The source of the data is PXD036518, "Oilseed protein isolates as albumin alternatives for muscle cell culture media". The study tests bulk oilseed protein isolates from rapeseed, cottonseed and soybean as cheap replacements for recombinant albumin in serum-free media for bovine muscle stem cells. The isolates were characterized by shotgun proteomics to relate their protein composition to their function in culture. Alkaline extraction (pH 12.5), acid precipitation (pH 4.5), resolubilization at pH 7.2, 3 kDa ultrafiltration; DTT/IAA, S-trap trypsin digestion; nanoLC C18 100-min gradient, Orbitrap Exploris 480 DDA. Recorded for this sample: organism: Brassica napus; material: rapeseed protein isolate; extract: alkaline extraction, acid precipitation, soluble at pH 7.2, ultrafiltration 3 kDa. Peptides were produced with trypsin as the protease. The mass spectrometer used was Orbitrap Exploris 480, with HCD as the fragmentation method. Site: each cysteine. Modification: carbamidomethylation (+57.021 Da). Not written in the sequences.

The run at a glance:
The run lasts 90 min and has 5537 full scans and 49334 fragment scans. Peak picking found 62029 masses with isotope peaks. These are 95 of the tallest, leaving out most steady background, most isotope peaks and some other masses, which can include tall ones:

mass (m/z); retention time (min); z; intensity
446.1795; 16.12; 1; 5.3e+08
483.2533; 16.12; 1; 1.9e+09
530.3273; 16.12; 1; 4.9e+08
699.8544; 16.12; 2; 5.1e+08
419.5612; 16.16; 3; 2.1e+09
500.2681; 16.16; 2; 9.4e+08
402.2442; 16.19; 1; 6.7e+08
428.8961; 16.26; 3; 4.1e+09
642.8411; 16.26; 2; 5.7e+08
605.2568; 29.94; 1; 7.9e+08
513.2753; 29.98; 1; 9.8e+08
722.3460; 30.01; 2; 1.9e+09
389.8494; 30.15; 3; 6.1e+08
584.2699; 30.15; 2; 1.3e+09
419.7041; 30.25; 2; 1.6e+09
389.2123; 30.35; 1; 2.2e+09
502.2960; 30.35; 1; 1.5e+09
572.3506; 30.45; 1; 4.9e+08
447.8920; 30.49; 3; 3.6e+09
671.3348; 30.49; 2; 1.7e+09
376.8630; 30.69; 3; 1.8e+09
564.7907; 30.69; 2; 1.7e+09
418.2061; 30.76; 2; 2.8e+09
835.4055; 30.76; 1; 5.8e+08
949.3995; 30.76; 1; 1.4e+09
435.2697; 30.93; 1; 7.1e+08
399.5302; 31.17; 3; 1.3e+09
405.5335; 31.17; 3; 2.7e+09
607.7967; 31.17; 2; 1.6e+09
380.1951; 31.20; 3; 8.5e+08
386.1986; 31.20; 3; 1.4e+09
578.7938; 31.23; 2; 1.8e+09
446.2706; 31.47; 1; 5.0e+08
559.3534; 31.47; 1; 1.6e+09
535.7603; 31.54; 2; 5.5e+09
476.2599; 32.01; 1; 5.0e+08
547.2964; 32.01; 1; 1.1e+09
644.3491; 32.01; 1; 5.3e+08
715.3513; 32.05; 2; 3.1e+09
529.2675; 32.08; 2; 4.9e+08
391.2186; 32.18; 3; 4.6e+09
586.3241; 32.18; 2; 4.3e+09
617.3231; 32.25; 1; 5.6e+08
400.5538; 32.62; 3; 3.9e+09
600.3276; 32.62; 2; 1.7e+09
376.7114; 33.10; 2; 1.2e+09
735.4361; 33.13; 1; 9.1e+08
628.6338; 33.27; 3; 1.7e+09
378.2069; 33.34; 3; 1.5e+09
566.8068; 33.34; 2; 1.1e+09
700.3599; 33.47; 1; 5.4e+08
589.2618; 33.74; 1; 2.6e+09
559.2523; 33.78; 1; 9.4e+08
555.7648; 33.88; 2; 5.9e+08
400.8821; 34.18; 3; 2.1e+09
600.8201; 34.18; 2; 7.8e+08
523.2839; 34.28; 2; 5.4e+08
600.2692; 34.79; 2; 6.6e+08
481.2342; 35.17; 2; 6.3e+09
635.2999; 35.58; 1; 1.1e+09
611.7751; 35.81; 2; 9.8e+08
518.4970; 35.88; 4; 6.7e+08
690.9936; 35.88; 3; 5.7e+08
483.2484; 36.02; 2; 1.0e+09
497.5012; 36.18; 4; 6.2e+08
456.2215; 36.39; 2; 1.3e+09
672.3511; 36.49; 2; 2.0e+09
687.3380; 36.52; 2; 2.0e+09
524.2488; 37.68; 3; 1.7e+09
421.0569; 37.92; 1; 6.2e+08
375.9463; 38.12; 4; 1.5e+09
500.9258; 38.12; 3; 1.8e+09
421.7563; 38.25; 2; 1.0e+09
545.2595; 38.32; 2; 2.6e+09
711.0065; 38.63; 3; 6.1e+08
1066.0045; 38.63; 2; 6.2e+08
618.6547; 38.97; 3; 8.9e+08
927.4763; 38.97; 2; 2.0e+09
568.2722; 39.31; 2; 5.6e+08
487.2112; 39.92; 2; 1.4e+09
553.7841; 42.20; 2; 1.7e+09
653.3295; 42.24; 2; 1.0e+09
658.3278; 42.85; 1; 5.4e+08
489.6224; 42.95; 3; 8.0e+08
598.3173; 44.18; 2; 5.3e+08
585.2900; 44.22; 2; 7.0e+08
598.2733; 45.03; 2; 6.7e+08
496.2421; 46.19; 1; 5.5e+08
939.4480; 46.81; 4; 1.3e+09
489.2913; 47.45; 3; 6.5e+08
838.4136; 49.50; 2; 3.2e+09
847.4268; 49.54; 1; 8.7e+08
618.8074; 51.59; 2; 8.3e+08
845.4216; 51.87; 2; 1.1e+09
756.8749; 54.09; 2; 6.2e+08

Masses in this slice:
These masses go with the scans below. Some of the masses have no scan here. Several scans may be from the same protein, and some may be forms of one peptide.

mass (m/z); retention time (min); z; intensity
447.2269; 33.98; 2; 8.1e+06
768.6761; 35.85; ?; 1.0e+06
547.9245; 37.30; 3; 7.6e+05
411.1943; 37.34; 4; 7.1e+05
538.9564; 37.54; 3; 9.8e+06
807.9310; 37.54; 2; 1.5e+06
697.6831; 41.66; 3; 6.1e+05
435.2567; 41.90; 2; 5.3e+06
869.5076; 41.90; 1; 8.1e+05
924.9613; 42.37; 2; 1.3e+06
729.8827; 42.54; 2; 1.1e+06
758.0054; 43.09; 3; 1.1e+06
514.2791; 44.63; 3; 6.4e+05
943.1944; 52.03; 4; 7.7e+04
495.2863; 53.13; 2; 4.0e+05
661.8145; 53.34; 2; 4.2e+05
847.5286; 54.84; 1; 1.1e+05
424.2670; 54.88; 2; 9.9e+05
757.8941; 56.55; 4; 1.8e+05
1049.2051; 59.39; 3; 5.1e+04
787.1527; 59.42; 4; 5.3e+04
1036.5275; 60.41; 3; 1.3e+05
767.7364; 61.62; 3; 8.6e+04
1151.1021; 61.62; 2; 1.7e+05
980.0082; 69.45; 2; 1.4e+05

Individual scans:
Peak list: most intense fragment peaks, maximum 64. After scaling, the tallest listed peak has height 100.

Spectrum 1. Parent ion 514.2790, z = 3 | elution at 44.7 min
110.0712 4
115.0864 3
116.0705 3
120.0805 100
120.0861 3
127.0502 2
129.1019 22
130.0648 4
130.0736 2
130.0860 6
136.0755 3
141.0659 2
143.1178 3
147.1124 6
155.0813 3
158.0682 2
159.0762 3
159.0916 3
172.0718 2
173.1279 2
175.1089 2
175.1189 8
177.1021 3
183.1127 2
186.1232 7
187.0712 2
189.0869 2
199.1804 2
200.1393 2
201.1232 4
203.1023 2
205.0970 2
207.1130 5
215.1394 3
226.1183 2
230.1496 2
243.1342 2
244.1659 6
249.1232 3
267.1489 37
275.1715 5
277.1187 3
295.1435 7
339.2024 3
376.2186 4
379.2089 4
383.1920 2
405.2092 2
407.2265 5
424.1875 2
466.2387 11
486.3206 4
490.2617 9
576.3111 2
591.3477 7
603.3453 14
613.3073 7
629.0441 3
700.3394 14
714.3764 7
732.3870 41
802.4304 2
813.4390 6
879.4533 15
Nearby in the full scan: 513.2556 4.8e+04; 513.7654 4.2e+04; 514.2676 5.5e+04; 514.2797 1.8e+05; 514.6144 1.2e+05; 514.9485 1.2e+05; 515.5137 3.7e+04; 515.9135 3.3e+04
Peak annotations: imm(F) at 120.0805, imm(W) at 159.0916, y1 at 175.1189, b2 at 230.1496, y3 at 379.2089, y4 at 466.2387, y5 at 613.3073, y6 at 700.3394
Sequence: TKKPWSLSFSFGR (90%)

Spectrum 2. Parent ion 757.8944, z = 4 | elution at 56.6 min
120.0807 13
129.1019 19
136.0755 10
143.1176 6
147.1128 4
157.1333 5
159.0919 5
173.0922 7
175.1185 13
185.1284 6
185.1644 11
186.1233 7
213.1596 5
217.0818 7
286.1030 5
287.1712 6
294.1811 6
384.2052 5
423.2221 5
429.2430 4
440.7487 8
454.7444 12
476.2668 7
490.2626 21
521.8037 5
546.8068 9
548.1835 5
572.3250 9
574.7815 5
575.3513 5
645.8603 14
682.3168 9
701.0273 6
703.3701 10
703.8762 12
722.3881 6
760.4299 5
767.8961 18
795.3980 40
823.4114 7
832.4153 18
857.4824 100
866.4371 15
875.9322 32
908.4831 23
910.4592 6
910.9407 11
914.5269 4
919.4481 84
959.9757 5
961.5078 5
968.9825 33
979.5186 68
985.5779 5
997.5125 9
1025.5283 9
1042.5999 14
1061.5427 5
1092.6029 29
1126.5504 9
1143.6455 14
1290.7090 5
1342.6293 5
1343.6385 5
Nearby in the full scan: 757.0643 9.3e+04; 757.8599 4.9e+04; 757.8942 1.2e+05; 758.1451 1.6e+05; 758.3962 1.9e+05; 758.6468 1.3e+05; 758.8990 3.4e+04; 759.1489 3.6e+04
Peak annotations: imm(F) at 120.0807, internal LA-CO at 157.1333, y1 at 175.1185, internal LA at 185.1284, internal LV-CO at 185.1644, internal GK at 186.1233, internal LV at 213.1596, internal SE at 217.0818, internal TGK at 287.1712, y8++ at 429.2430, b9++ at 454.7444, b10++ at 490.2626, y10++ at 521.8037, b11++ at 546.8068, y11++ at 572.3250, y5 at 575.3513, y12++ at 645.8603, b7 at 682.3168, y13++ at 703.3701, y13++ iso1 at 703.8762, y7 at 760.4299, y14++ at 767.8961, b8 at 795.3980, y15-H2O++ at 823.4114, y15++ at 832.4153, y8 at 857.4824, y16++ at 875.9322, b9 at 908.4831, y17-NH3++ at 910.9407, y17++ at 919.4481, y18-H2O++ at 959.9757, b10-H2O at 961.5078, y18++ at 968.9825, b10 at 979.5186, y9 at 985.5779, y19++ at 1025.5283, y10 at 1042.5999, b11 at 1092.6029, b22-NH3++ at 1126.5504, y11 at 1143.6455, y12 at 1290.7090
Sequence: LDAHTSGLLALVSSEEDFTGKPGQSTVLR (99%)

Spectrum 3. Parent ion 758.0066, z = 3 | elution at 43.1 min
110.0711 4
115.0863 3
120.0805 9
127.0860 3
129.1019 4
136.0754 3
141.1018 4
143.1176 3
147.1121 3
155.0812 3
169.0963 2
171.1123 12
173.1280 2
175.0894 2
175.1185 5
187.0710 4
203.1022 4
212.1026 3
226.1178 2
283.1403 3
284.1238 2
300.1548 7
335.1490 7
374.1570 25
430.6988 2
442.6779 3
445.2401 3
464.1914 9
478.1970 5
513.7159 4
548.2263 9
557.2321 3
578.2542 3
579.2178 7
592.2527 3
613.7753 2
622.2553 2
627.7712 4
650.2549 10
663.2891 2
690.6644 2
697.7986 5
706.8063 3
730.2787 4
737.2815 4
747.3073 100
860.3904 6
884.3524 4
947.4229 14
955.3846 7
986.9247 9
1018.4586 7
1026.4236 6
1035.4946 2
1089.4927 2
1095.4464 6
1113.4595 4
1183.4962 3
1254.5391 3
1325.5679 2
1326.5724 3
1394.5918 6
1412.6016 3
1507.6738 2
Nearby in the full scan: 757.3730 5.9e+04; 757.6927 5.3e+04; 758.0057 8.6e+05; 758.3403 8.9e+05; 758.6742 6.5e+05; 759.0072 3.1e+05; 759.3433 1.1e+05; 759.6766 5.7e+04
Peak annotations: imm(H) at 110.0711, imm(F) at 120.0805, internal PG-CO at 127.0860, internal PA-CO at 141.1018, a2 at 143.1176, internal PG at 155.0812, internal PA at 169.0963, b2 at 171.1123, y1 at 175.1185, internal GE at 187.0710, internal PGQ at 283.1403, internal GEP at 284.1238, b3 at 300.1548, y2 at 335.1490, y6++ at 374.1570, y7++ at 430.6988, y3 at 464.1914, y4 at 579.2178, b11++ at 592.2527, internal PGQSHD at 622.2553, b12++ at 627.7712, y5 at 650.2549, b13++ at 663.2891, b14-H2O++ at 697.7986, b14++ at 706.8063, y6-NH3 at 730.2787, y6 at 747.3073, y7 at 860.3904, y8 at 947.4229, y18++ at 986.9247, y9 at 1018.4586, y10 at 1089.4927, b11 at 1183.4962, b12 at 1254.5391, b13 at 1325.5679, b13 iso1 at 1326.5724, b14-H2O at 1394.5918, b14 at 1412.6016, b15-H2O at 1507.6738
Sequence: LGEPGQSHDDFAASLPADECR (90%)

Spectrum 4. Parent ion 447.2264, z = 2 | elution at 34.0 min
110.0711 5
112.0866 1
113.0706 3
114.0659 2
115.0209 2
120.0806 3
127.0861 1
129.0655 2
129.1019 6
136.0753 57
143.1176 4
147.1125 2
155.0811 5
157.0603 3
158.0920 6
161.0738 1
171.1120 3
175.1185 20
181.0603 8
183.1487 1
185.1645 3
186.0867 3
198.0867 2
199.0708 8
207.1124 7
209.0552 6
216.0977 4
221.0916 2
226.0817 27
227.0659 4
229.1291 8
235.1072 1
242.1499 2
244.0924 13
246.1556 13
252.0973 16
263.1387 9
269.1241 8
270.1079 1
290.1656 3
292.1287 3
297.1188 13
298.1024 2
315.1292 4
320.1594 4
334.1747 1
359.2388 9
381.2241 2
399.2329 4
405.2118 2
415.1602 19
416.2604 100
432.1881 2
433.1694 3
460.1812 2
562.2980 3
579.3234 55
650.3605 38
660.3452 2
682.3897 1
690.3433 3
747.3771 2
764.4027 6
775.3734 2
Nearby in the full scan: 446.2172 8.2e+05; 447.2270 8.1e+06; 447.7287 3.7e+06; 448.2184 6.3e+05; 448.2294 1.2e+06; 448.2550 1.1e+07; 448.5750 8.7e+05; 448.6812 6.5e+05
Peak annotations: imm(R-NH3) at 112.0866, imm(Y) at 136.0753, internal GL-CO at 143.1176, y1-NH3 at 158.0920, internal GL at 171.1120, y1 at 175.1185, internal NA at 186.0867, internal AY-CO at 207.1124, a2 at 216.0977, internal YG at 221.0916, b2-H2O at 226.0817, b2-NH3 at 227.0659, y2-NH3 at 229.1291, internal AY at 235.1072, internal GLA at 242.1499, b2 at 244.0924, y2 at 246.1556, y5++ at 290.1656, internal AYG at 292.1287, b3-H2O at 297.1188, b3-NH3 at 298.1024, b3 at 315.1292, internal YGL at 334.1747, y3 at 359.2388, y4-NH3 at 399.2329, internal AYGL at 405.2118, y4 at 416.2604, b4-H2O at 460.1812, y5-NH3 at 562.2980, y5 at 579.3234, y6 at 650.3605, y7-NH3 at 747.3771, y7 at 764.4027
Sequence: ENAYGLAR (99%)

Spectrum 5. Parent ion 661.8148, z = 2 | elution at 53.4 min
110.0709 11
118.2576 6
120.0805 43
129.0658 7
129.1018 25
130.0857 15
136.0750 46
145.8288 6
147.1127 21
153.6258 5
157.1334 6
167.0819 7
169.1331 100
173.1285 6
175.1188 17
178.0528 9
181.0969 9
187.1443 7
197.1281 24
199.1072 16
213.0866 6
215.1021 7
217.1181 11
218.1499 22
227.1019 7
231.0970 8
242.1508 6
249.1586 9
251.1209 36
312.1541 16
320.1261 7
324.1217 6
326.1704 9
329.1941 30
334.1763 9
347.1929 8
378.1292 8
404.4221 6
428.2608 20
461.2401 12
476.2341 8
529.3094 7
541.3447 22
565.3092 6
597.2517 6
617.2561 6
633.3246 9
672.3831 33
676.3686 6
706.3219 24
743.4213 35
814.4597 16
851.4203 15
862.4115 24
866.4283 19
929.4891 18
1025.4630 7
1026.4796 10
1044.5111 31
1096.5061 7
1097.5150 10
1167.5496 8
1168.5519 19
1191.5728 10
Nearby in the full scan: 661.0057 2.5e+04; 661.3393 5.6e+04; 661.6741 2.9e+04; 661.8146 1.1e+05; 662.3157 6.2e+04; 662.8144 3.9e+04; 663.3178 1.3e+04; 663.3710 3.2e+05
Peak annotations: imm(F) at 120.0805, y1 at 175.1188, a2 at 251.1209, y3 at 329.1941, internal FDD at 378.1292, y4 at 428.2608, y5 at 541.3447, y6 at 672.3831, y7 at 743.4213, y8 at 814.4597, y9 at 929.4891, y10 at 1044.5111, y11 at 1191.5728
Sequence: MFDDAAMIVPGR (99%)

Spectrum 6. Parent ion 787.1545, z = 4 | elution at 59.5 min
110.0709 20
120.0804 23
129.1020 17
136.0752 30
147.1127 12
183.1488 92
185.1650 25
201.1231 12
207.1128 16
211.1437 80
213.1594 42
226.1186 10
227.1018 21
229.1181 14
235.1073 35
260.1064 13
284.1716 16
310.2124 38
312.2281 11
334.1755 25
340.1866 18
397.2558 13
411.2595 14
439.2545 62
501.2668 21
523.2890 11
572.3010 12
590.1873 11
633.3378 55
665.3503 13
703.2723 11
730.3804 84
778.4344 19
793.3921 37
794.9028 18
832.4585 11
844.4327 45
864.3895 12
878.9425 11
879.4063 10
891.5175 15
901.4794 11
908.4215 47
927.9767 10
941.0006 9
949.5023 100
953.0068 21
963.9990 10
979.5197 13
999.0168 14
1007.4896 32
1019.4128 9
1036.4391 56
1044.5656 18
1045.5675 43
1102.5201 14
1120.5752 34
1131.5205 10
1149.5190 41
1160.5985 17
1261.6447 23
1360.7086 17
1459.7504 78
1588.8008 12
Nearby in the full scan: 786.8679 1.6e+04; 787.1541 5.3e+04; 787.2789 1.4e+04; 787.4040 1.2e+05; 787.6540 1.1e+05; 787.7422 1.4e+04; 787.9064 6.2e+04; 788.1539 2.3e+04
Peak annotations: imm(H) at 110.0709, y1-H2O at 129.1020, imm(Y) at 136.0752, y1 at 147.1127, internal PI-CO at 183.1488, internal VI-CO at 185.1650, internal VE-CO at 201.1231, a2 at 207.1128, internal PI at 211.1437, internal VI at 213.1594, internal EP at 227.1018, internal VE at 229.1181, b2 at 235.1073, y2 at 284.1716, internal LVP at 310.2124, b3 at 334.1755, internal PEI at 340.1866, y3 at 397.2558, internal PIVE at 439.2545, y17+++ at 633.3378, internal PIVEPE at 665.3503, y13++ at 730.3804, y7 at 793.3921, y14++ at 794.9028, y15++ at 844.4327, b7 at 864.3895, y8 at 908.4215, y17++ at 949.5023, y9 at 1007.4896, b9-NH3 at 1019.4128, b9 at 1036.4391, y10 at 1120.5752, b10-H2O at 1131.5205, b10 at 1149.5190, y23-NH3++ at 1261.6447, y13 at 1459.7504, y14 at 1588.8008
Sequence: YAVICQEN(deam)GLVPIVEPEILVDGSHDIHK (85%)

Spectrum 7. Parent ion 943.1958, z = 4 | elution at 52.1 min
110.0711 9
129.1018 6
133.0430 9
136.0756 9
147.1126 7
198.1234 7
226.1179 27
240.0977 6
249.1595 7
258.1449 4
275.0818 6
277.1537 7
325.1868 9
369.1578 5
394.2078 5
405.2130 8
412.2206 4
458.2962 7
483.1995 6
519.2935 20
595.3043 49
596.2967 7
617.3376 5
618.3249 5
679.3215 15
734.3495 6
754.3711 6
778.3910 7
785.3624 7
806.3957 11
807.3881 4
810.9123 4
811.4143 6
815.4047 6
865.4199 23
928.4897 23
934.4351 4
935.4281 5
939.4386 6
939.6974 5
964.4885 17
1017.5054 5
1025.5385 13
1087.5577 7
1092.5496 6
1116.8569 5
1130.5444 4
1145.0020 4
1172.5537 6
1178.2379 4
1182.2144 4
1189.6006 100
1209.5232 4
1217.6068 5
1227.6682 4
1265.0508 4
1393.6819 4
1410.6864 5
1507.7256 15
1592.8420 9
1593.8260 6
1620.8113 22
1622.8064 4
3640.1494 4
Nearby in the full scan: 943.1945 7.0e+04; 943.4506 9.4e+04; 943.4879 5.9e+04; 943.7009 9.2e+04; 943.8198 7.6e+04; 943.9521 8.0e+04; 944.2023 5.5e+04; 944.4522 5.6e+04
Peak annotations: nothing assigned
Sequence: no confident match

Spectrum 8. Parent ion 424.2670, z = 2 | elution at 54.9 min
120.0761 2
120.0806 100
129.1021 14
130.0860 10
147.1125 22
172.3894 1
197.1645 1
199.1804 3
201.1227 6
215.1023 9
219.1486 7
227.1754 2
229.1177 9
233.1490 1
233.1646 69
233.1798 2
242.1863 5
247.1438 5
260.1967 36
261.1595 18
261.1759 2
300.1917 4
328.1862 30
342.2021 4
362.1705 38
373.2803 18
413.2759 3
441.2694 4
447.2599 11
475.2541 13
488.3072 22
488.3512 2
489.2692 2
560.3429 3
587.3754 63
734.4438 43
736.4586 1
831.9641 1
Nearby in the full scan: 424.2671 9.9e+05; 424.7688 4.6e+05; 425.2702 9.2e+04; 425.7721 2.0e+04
Peak annotations: imm(F) at 120.0806, y1-H2O at 129.1021, y1-NH3 at 130.0860, y1 at 147.1125, internal IL-CO at 199.1804, internal DI-CO at 201.1227, internal VD at 215.1023, internal FV-CO at 219.1486, internal IL at 227.1754, internal DI at 229.1177, a2 at 233.1646, y2-H2O at 242.1863, internal FV at 247.1438, y2 at 260.1967, b2 at 261.1595, internal VDI at 328.1862, internal DIL at 342.2021, internal FVD at 362.1705, y3 at 373.2803, internal VDIL at 441.2694, a4 at 447.2599, b4 at 475.2541, y4 at 488.3072, y5 at 587.3754, y6 at 734.4438
Sequence: LFVDILK (95%)

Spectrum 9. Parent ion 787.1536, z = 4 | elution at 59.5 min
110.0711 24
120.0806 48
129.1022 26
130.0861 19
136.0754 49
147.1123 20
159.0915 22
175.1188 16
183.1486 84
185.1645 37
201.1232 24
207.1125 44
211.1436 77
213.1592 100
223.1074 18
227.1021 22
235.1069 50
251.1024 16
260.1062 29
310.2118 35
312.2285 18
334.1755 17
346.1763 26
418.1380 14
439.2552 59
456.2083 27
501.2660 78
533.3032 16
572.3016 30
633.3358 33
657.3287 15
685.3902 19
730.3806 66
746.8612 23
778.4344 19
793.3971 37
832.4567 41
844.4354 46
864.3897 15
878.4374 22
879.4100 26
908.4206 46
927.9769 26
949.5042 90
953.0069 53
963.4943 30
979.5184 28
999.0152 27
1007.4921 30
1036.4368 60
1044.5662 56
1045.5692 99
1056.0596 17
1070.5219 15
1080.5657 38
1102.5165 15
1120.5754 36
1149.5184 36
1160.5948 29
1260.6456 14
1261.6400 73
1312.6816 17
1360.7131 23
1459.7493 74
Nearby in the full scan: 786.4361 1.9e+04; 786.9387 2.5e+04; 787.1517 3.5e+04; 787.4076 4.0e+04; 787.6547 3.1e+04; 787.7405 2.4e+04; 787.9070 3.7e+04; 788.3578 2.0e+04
Same precursor as scan 6 and at about the same time. Recurring here: that scan's y8, y9, y10, y13, y13++, y15++, y17++ and y17+++.
Peak annotations: imm(H) at 110.0711, y1-H2O at 129.1022, y1-NH3 at 130.0861, imm(Y) at 136.0754, y1 at 147.1123, a2 at 207.1125, b2 at 235.1069, internal LVP at 310.2118, b3 at 334.1755, internal CQE at 418.1380, internal PIVE at 439.2552, y17+++ at 633.3358, y13++ at 730.3806, y7 at 793.3971, y15++ at 844.4354, b7 at 864.3897, y8 at 908.4206, y17++ at 949.5042, y9 at 1007.4921, b9 at 1036.4368, y10 at 1120.5754, b10 at 1149.5184, y23-NH3++ at 1261.6400, y13 at 1459.7493
Sequence: YAVICQEN(deam)GLVPIVEPEILVDGSHDIHK (80%)

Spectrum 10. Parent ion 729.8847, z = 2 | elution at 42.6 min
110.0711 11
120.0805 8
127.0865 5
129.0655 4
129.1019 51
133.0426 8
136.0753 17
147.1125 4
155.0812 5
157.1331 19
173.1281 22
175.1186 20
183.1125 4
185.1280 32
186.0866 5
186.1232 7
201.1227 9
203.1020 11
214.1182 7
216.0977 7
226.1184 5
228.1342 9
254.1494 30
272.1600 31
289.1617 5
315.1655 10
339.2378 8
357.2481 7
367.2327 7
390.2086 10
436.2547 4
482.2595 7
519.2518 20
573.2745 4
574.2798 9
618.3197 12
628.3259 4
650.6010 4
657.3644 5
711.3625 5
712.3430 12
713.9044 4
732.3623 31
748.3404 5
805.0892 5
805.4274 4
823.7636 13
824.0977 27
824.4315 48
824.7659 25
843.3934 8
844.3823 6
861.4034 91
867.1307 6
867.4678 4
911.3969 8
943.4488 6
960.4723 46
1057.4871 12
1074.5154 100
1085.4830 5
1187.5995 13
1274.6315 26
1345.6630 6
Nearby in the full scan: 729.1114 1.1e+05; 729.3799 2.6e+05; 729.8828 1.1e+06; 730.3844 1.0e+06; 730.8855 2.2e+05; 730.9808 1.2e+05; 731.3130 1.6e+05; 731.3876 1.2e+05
Peak annotations: a2 at 157.1331, internal SI-CO at 173.1281, y1 at 175.1186, internal SI-H2O at 183.1125, b2 at 185.1280, internal NV-CO at 186.1232, internal SI at 201.1227, internal NV at 214.1182, internal TN at 216.0977, internal IN at 228.1342, b3-H2O at 254.1494, b3 at 272.1600, y2 at 289.1617, internal SIN at 315.1655, b4-H2O at 367.2327, y3 at 390.2086, b5-NH3 at 482.2595, y4 at 519.2518, y5 at 618.3197, y6 at 732.3623, y7-H2O at 843.3934, y7-NH3 at 844.3823, y7 at 861.4034, y8-NH3 at 943.4488, y8 at 960.4723, y9-NH3 at 1057.4871, y9 at 1074.5154, y10 at 1187.5995, y11 at 1274.6315, y12 at 1345.6630
Sequence: LASINVENVETNR (90%)

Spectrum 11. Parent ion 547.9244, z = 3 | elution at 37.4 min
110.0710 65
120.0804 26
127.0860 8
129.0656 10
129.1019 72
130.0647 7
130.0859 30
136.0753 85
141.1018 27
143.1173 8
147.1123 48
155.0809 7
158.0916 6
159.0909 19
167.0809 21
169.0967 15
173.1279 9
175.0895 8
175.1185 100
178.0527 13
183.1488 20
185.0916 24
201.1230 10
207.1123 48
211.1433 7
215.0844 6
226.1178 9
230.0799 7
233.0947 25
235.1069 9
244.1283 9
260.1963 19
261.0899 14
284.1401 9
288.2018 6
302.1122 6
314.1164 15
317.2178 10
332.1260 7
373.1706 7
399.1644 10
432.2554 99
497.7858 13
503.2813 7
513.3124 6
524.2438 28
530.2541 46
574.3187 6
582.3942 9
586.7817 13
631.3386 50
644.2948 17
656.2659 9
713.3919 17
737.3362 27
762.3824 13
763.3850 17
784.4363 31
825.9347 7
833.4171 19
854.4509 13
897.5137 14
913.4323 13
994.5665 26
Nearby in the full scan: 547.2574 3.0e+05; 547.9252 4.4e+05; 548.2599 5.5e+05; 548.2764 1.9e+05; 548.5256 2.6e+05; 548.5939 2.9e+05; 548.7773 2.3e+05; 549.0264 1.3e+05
Peak annotations: imm(H) at 110.0710, y1-H2O at 129.1019, y1-NH3 at 130.0859, a2 at 141.1018, y1 at 147.1123, imm(W) at 159.0909, b2 at 169.0967, y2 at 260.1963, internal PWD at 399.1644, y12+++ at 524.2438, y9++ at 586.7817, y10++ at 644.2948, y11++ at 737.3362, y7 at 913.4323
Sequence: APWDMKEEEHEIK (99%)

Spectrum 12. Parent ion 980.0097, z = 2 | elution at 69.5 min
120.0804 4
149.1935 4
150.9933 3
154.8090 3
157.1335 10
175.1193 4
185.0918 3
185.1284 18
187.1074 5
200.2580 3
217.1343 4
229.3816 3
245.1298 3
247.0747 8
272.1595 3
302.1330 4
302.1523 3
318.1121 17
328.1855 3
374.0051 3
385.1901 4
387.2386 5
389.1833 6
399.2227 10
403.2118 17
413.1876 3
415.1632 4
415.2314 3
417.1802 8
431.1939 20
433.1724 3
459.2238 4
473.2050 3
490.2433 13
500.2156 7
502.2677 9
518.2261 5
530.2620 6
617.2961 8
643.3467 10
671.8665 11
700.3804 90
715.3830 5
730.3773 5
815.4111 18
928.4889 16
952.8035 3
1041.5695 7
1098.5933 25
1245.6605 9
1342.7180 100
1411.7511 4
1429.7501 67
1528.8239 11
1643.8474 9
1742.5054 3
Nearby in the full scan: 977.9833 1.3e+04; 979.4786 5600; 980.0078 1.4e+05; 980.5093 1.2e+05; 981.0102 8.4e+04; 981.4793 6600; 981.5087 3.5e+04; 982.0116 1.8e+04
Peak annotations: imm(F) at 120.0804, a2 at 157.1335, y1 at 175.1193, internal SP at 185.0918, b2 at 185.1284, internal VS at 187.1074, internal PF-CO at 217.1343, internal PF at 245.1298, internal MD at 247.0747, internal DVS at 302.1330, internal PFG at 302.1523, internal AMD at 318.1121, internal SPFG at 389.1833, internal GLLD at 399.2227, y3 at 403.2118, b4-H2O at 413.1876, internal PFGL at 415.2314, internal AMDV at 417.1802, b4 at 431.1939, internal MDVS at 433.1724, y4 at 490.2433, a5 at 502.2677, b5 at 530.2620, b6 at 617.2961, internal PFGLLD at 643.3467, y12++ at 671.8665, y6 at 700.3804, y13++ at 715.3830, y7 at 815.4111, y8 at 928.4889, y9 at 1041.5695, y10 at 1098.5933, y11 at 1245.6605, y12 at 1342.7180, y13-H2O at 1411.7511, y13 at 1429.7501, y14 at 1528.8239, y15 at 1643.8474
Sequence: LAMDVSPFGLLDPLSPMR (99%)

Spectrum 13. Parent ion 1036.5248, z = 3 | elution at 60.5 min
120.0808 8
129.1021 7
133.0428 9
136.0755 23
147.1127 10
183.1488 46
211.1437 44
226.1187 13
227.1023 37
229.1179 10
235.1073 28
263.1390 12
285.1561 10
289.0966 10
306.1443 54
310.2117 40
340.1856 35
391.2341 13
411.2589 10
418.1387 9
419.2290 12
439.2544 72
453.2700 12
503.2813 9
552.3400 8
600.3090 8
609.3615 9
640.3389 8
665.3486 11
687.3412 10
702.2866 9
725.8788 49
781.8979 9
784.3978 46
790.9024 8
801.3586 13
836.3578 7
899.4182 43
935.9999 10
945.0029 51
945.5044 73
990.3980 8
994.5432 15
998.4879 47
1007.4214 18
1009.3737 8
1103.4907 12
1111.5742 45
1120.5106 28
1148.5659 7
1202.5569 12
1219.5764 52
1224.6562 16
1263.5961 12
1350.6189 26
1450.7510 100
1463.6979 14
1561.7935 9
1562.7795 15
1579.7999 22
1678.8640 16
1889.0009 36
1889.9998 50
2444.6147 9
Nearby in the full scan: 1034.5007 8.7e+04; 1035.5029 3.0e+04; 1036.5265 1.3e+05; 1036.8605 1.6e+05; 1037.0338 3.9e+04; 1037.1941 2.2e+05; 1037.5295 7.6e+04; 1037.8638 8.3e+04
Peak annotations: y1-H2O at 129.1021, imm(C(cam)) at 133.0428, imm(Y) at 136.0755, y1 at 147.1127, internal PI-CO at 183.1488, internal PI at 211.1437, internal EP at 227.1023, internal VE at 229.1179, b2 at 235.1073, internal NGL at 285.1561, internal CQ at 289.0966, b3 at 306.1443, internal LVP at 310.2117, internal PEI at 340.1856, a4 at 391.2341, internal CQE at 418.1387, b4 at 419.2290, internal PIVE at 439.2544, internal PEIL at 453.2700, y4 at 503.2813, internal PEILV at 552.3400, y5 at 640.3389, internal PIVEPE at 665.3486, y13++ at 725.8788, y7 at 784.3978, b7 at 836.3578, y8 at 899.4182, y17-H2O++ at 935.9999, y17++ at 945.0029, y17++ iso1 at 945.5044, b9-NH3 at 990.3980, y18++ at 994.5432, y9 at 998.4879, b9 at 1007.4214, b10-NH3 at 1103.4907, y10 at 1111.5742, b10 at 1120.5106, b11-NH3 at 1202.5569, b11 at 1219.5764, y11 at 1224.6562, y13 at 1450.7510, y14-H2O at 1561.7935, y14-NH3 at 1562.7795, y14 at 1579.7999, y15 at 1678.8640, y17 at 1889.0009, y17 iso1 at 1889.9998
Sequence: YAAICQENGLVPIVEPEILVDGSHDIQK (99%)

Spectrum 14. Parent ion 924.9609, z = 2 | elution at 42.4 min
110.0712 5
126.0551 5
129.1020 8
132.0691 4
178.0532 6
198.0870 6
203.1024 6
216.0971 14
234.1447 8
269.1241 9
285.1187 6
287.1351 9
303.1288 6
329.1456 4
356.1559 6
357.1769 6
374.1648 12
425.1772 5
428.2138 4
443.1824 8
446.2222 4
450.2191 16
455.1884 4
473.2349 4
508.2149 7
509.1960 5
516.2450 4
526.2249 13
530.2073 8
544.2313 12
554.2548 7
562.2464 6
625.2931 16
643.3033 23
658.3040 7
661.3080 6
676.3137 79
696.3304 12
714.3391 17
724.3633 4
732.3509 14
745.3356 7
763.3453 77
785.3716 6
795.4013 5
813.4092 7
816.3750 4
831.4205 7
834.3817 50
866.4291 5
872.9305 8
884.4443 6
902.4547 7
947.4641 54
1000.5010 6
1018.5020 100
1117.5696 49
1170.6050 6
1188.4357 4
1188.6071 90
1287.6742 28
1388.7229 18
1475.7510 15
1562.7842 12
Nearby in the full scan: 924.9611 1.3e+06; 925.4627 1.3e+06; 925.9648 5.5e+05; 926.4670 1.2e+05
Peak annotations: y1-H2O at 129.1020, internal SQ-H2O at 198.0870, internal SQ at 216.0971, y2 at 234.1447, b3-H2O at 269.1241, internal SQS-H2O at 285.1187, b3 at 287.1351, internal SQS at 303.1288, b4-H2O at 356.1559, b4 at 374.1648, b5-H2O at 443.1824, y4 at 450.2191, internal PESES at 530.2073, b6-H2O at 544.2313, b6 at 562.2464, b7-H2O at 643.3033, y6-H2O at 658.3040, b7 at 661.3080, y6 at 676.3137, b8-H2O at 714.3391, b8 at 732.3509, y7-H2O at 745.3356, y7 at 763.3453, b9-H2O at 813.4092, y8-H2O at 816.3750, b9 at 831.4205, y8 at 834.3817, b10-H2O at 884.4443, b10 at 902.4547, y9 at 947.4641, y10-H2O at 1000.5010, y10 at 1018.5020, y11 at 1117.5696, y12-H2O at 1170.6050, y12 at 1188.6071, y13 at 1287.6742, y14 at 1388.7229, y15 at 1475.7510, y16 at 1562.7842
Sequence: ASQSSTVAVALASPESESK (99%)

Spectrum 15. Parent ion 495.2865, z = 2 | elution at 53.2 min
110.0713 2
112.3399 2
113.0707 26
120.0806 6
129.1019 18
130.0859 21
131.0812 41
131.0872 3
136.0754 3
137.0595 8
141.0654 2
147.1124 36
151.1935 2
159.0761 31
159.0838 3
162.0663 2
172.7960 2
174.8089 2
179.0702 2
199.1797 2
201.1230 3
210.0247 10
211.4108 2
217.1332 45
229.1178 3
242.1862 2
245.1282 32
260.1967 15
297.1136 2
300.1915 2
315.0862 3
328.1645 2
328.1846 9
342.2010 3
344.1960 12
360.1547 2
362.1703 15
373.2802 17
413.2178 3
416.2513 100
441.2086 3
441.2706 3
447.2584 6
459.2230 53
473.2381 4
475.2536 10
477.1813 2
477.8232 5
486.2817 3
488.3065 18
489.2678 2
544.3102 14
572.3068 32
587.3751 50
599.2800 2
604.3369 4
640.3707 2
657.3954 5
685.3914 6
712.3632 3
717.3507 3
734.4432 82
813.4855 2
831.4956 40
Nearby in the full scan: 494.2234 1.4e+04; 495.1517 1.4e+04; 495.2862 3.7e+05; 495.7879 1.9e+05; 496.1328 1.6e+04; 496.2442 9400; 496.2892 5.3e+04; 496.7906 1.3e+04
Peak annotations: imm(F) at 120.0806, y1-H2O at 129.1019, y1-NH3 at 130.0859, a2 at 131.0812, y1-NH3 iso1 at 131.0872, b2-H2O at 141.0654, y1 at 147.1124, b2 at 159.0761, internal DI-CO at 201.1230, internal PF-CO at 217.1332, internal DI at 229.1178, y2-H2O at 242.1862, internal PF at 245.1282, y2 at 260.1967, internal VDI at 328.1846, internal DIL at 342.2010, internal PFV at 344.1960, internal FVD at 362.1703, y3 at 373.2802, y7++ at 416.2513, internal VDIL at 441.2706, internal PFVD at 459.2230, internal FVDI at 475.2536, precursor-H2O++ at 486.2817, y4 at 488.3065, internal PFVDI at 572.3068, y5 at 587.3751, b6-H2O at 599.2800, internal PFVDIL at 685.3914, b7-H2O at 712.3632, y6 at 734.4432, y7-H2O at 813.4855, y7 at 831.4956
Sequence: GTPFVDILK (99%)

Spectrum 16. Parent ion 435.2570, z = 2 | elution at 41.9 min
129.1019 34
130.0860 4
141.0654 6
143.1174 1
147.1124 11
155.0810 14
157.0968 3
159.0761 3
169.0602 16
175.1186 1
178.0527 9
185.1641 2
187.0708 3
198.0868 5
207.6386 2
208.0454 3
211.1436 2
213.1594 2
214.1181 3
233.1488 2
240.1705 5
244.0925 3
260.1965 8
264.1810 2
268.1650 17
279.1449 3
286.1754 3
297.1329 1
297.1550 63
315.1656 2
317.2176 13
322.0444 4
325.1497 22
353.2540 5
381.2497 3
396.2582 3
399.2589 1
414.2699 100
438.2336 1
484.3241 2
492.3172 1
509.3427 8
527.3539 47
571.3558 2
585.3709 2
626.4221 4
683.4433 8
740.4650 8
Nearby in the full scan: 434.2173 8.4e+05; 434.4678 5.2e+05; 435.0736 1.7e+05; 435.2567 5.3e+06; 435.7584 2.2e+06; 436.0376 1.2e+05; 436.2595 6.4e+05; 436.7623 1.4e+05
Peak annotations: y1-H2O at 129.1019, y1-NH3 at 130.0860, y1 at 147.1124, internal PG at 155.0810, internal GV at 157.0968, a2 at 159.0761, b2-H2O at 169.0602, internal VL-CO at 185.1641, b2 at 187.0708, y4++ at 207.6386, internal LP at 211.1436, internal VL at 213.1594, internal GGV at 214.1181, b3 at 244.0925, y2 at 260.1965, y5++ at 264.1810, internal LPG at 268.1650, y3 at 317.2176, b4-H2O at 325.1497, internal LPGI at 381.2497, y4-H2O at 396.2582, y4 at 414.2699, b5-H2O at 438.2336, y5 at 527.3539, y6 at 626.4221, y7 at 683.4433, y8 at 740.4650
Sequence: EGGVLPGIK (99%)

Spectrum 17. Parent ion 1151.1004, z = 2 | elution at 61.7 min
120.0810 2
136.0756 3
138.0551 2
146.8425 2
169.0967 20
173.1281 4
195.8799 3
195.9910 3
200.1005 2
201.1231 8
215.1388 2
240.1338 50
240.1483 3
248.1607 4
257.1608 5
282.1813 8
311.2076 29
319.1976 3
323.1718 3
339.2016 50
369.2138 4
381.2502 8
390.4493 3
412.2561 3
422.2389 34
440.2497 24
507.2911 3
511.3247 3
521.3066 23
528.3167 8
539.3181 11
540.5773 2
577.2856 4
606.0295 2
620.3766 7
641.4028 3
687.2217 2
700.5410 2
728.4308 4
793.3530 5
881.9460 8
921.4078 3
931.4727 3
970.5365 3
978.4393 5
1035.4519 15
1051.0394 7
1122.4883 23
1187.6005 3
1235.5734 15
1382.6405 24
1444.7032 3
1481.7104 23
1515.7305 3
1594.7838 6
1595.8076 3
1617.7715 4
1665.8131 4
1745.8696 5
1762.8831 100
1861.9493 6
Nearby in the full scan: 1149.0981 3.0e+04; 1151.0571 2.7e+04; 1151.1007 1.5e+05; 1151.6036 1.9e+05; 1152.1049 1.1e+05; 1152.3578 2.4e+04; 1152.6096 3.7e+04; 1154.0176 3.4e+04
Peak annotations: imm(F) at 120.0810, internal PA at 169.0967, a2 at 173.1281, b2 at 201.1231, internal PAA at 240.1338, y2 at 248.1607, internal PAI at 282.1813, y3 at 319.1976, internal VPAA at 339.2016, b4 at 369.2138, internal VPAI at 381.2502, a5 at 412.2561, b5-H2O at 422.2389, b5 at 440.2497, internal PAAVPA at 507.2911, a6 at 511.3247, b6-H2O at 521.3066, internal PAIVF at 528.3167, b6 at 539.3181, y5 at 577.2856, internal PAIVFL at 641.4028, y7 at 793.3530, y17++ at 881.9460, y8 at 921.4078, y18++ at 931.4727, y9 at 978.4393, y10 at 1035.4519, y21++ at 1051.0394, y11 at 1122.4883, y12 at 1235.5734, y13 at 1382.6405, y14 at 1481.7104, y15 at 1594.7838, y16 at 1665.8131, y17-NH3 at 1745.8696, y17 at 1762.8831, y18 at 1861.9493
Sequence: TVPAAVPAIVFLSGGQSEEEATK (99%)

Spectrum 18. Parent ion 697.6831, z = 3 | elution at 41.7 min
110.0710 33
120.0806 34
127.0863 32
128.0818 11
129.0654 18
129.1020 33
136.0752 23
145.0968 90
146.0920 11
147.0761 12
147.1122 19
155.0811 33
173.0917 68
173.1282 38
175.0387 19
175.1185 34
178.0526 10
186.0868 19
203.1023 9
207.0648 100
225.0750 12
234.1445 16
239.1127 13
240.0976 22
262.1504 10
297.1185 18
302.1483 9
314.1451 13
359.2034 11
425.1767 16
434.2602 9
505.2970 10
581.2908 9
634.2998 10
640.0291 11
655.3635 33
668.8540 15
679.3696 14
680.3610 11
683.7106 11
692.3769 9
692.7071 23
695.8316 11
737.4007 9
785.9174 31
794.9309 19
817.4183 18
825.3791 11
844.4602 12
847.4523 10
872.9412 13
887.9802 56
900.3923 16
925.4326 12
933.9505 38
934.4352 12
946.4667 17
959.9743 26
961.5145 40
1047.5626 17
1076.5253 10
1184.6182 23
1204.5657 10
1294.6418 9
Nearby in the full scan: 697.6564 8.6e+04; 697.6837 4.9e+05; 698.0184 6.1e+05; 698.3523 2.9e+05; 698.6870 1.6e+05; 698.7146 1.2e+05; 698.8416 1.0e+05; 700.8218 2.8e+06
Peak annotations: imm(H) at 110.0710, imm(F) at 120.0806, y1-H2O at 129.1020, a2 at 145.0968, y1 at 147.1122, b2-H2O at 155.0811, b2 at 173.0917, y2 at 234.1445, y4 at 434.2602, y5 at 505.2970, y16++ at 785.9174, y9 at 847.4523, y18++ at 872.9412, y20++ at 959.9743, y11 at 1047.5626, y12 at 1184.6182
Sequence: TASSSSPAAFHSLGEGVATVSK (99%)

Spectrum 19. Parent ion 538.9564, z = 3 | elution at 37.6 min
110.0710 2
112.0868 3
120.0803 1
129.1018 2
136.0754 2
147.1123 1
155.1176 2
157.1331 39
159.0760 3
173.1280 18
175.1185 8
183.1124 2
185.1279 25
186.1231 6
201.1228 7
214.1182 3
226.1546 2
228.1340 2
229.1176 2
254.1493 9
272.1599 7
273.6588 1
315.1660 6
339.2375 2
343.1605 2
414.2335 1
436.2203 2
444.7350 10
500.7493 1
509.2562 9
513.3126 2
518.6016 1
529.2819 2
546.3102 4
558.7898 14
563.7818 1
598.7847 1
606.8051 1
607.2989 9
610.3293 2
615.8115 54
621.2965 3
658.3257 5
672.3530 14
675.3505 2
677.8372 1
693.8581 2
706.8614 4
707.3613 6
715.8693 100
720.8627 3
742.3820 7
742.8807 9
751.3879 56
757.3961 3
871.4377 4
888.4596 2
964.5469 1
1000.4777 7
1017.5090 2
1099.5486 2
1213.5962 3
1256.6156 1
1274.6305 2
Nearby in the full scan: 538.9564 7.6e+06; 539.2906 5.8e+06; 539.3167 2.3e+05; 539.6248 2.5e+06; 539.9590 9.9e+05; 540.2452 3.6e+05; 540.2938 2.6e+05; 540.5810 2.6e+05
Against scan 10, the neutral mass is about 156.09 Da heavier. The peaks in common include that scan's b2, b3 and y1. Moved by the same mass: scan 10's y3 to 546.3102 (y4 here), y4 to 675.3505 (y5 here), y6 to 888.4596 (y7 here), y7 to 1017.5090 (y8 here).
Peak annotations: imm(R-NH3) at 112.0868, a2 at 157.1331, internal AS at 159.0760, internal SI-CO at 173.1280, y1 at 175.1185, internal SI-H2O at 183.1124, b2 at 185.1279, internal NV-CO at 186.1231, internal SI at 201.1228, internal NV at 214.1182, internal IN at 228.1340, internal VE at 229.1176, b3-H2O at 254.1493, b3 at 272.1599, y4++ at 273.6588, internal SIN at 315.1660, internal NVE at 343.1605, internal SINV at 414.2335, y7-NH3++ at 436.2203, y7++ at 444.7350, y8++ at 509.2562, y4-NH3 at 529.2819, y4 at 546.3102, y9++ at 558.7898, y10-H2O++ at 606.8051, y10-NH3++ at 607.2989, y10++ at 615.8115, y5-NH3 at 658.3257, y11++ at 672.3530, y5 at 675.3505, y12-H2O++ at 706.8614, y12-NH3++ at 707.3613, y12++ at 715.8693, y13-H2O++ at 742.3820, y13-NH3++ at 742.8807, y13++ at 751.3879, y6-NH3 at 757.3961, y7-NH3 at 871.4377, y7 at 888.4596, y8-NH3 at 1000.4777, y8 at 1017.5090, y9-NH3 at 1099.5486, y10-NH3 at 1213.5962
Sequence: LASINVENVETNRR (99%)

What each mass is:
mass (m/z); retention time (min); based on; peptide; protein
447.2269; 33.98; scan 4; ENAYGLAR; Fructose-bisphosphate aldolase (A0A078FFZ8)
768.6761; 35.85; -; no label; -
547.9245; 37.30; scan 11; APWDMKEEEHEIK; SHSP domain-containing protein (A0ABQ8EK90)
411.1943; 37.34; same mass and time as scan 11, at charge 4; APWDMKEEEHEIK; SHSP domain-containing protein (A0ABQ8EK90)
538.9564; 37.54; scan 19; LASINVENVETNRR; Fructose-bisphosphate aldolase (A0A078FFZ8)
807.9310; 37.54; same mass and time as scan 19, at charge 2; LASINVENVETNRR; Fructose-bisphosphate aldolase (A0A078FFZ8)
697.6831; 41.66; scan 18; TASSSSPAAFHSLGEGVATVSK; Cytosol aminopeptidase domain-containing protein (A0ABQ8A1J1)
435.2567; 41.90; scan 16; EGGVLPGIK; Fructose-bisphosphate aldolase (A0A078FFZ8)
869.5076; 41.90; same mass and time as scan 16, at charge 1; EGGVLPGIK; Fructose-bisphosphate aldolase (A0A078FFZ8)
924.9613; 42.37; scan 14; ASQSSTVAVALASPESESK; Cytosol aminopeptidase domain-containing protein (A0ABQ8A1J1)
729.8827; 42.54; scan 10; LASINVENVETNR; Fructose-bisphosphate aldolase (A0A078FFZ8)
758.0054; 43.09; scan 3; LGEPGQSHDDFAASLPADECR; ADF-H domain-containing protein (A0ABQ8AW75)
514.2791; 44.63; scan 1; TKKPWSLSFSFGR; Fructose-bisphosphate aldolase (A0A078FFZ8)
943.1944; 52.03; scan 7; no label; -
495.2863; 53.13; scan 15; GTPFVDILK; a variant or close relative of Fructose-bisphosphate aldolase (A0A078FFZ8)
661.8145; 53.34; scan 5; MFDDAAMIVPGR; SHSP domain-containing protein (A0ABQ8EK90)
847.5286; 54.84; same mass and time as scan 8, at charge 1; LFVDILK; Fructose-bisphosphate aldolase (A0A078FFZ8)
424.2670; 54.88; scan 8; LFVDILK; Fructose-bisphosphate aldolase (A0A078FFZ8)
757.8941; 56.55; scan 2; LDAHTSGLLALVSSEEDFTGKPGQSTVLR; a variant or close relative of Cytosol aminopeptidase domain-containing protein (A0ABQ8A1J1)
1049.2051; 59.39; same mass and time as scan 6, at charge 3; YAVICQEN(deam)GLVPIVEPEILVDGSHDIHK; Fructose-bisphosphate aldolase (A0A078FFZ8)
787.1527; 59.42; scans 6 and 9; YAVICQEN(deam)GLVPIVEPEILVDGSHDIHK; Fructose-bisphosphate aldolase (A0A078FFZ8)
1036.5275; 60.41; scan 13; YAAICQENGLVPIVEPEILVDGSHDIQK; a variant or close relative of Fructose-bisphosphate aldolase (A0A078FFZ8)
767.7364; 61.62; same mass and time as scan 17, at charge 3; TVPAAVPAIVFLSGGQSEEEATK; Fructose-bisphosphate aldolase (A0A078FFZ8)
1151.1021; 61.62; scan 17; TVPAAVPAIVFLSGGQSEEEATK; Fructose-bisphosphate aldolase (A0A078FFZ8)
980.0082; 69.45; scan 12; LAMDVSPFGLLDPLSPMR; SHSP domain-containing protein (A0ABQ8EK90)

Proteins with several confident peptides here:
- Scans 1, 4, 6, 8, 10, 13, 15, 16, 17 and 19: 10 peptides of Fructose-bisphosphate aldolase (BnaC06g14270D, A0A078FFZ8) or of its close relatives. Scan 9 may belong here too.
- Scans 2, 14 and 18: 3 peptides of Cytosol aminopeptidase domain-containing protein (HID58_062167, A0ABQ8A1J1) or of its close relatives.
- Scans 5, 11 and 12: 3 peptides of SHSP domain-containing protein (HID58_001739, A0ABQ8EK90). These scans cover residues 71-88, 100-111 and 124-136 of its 224 residues.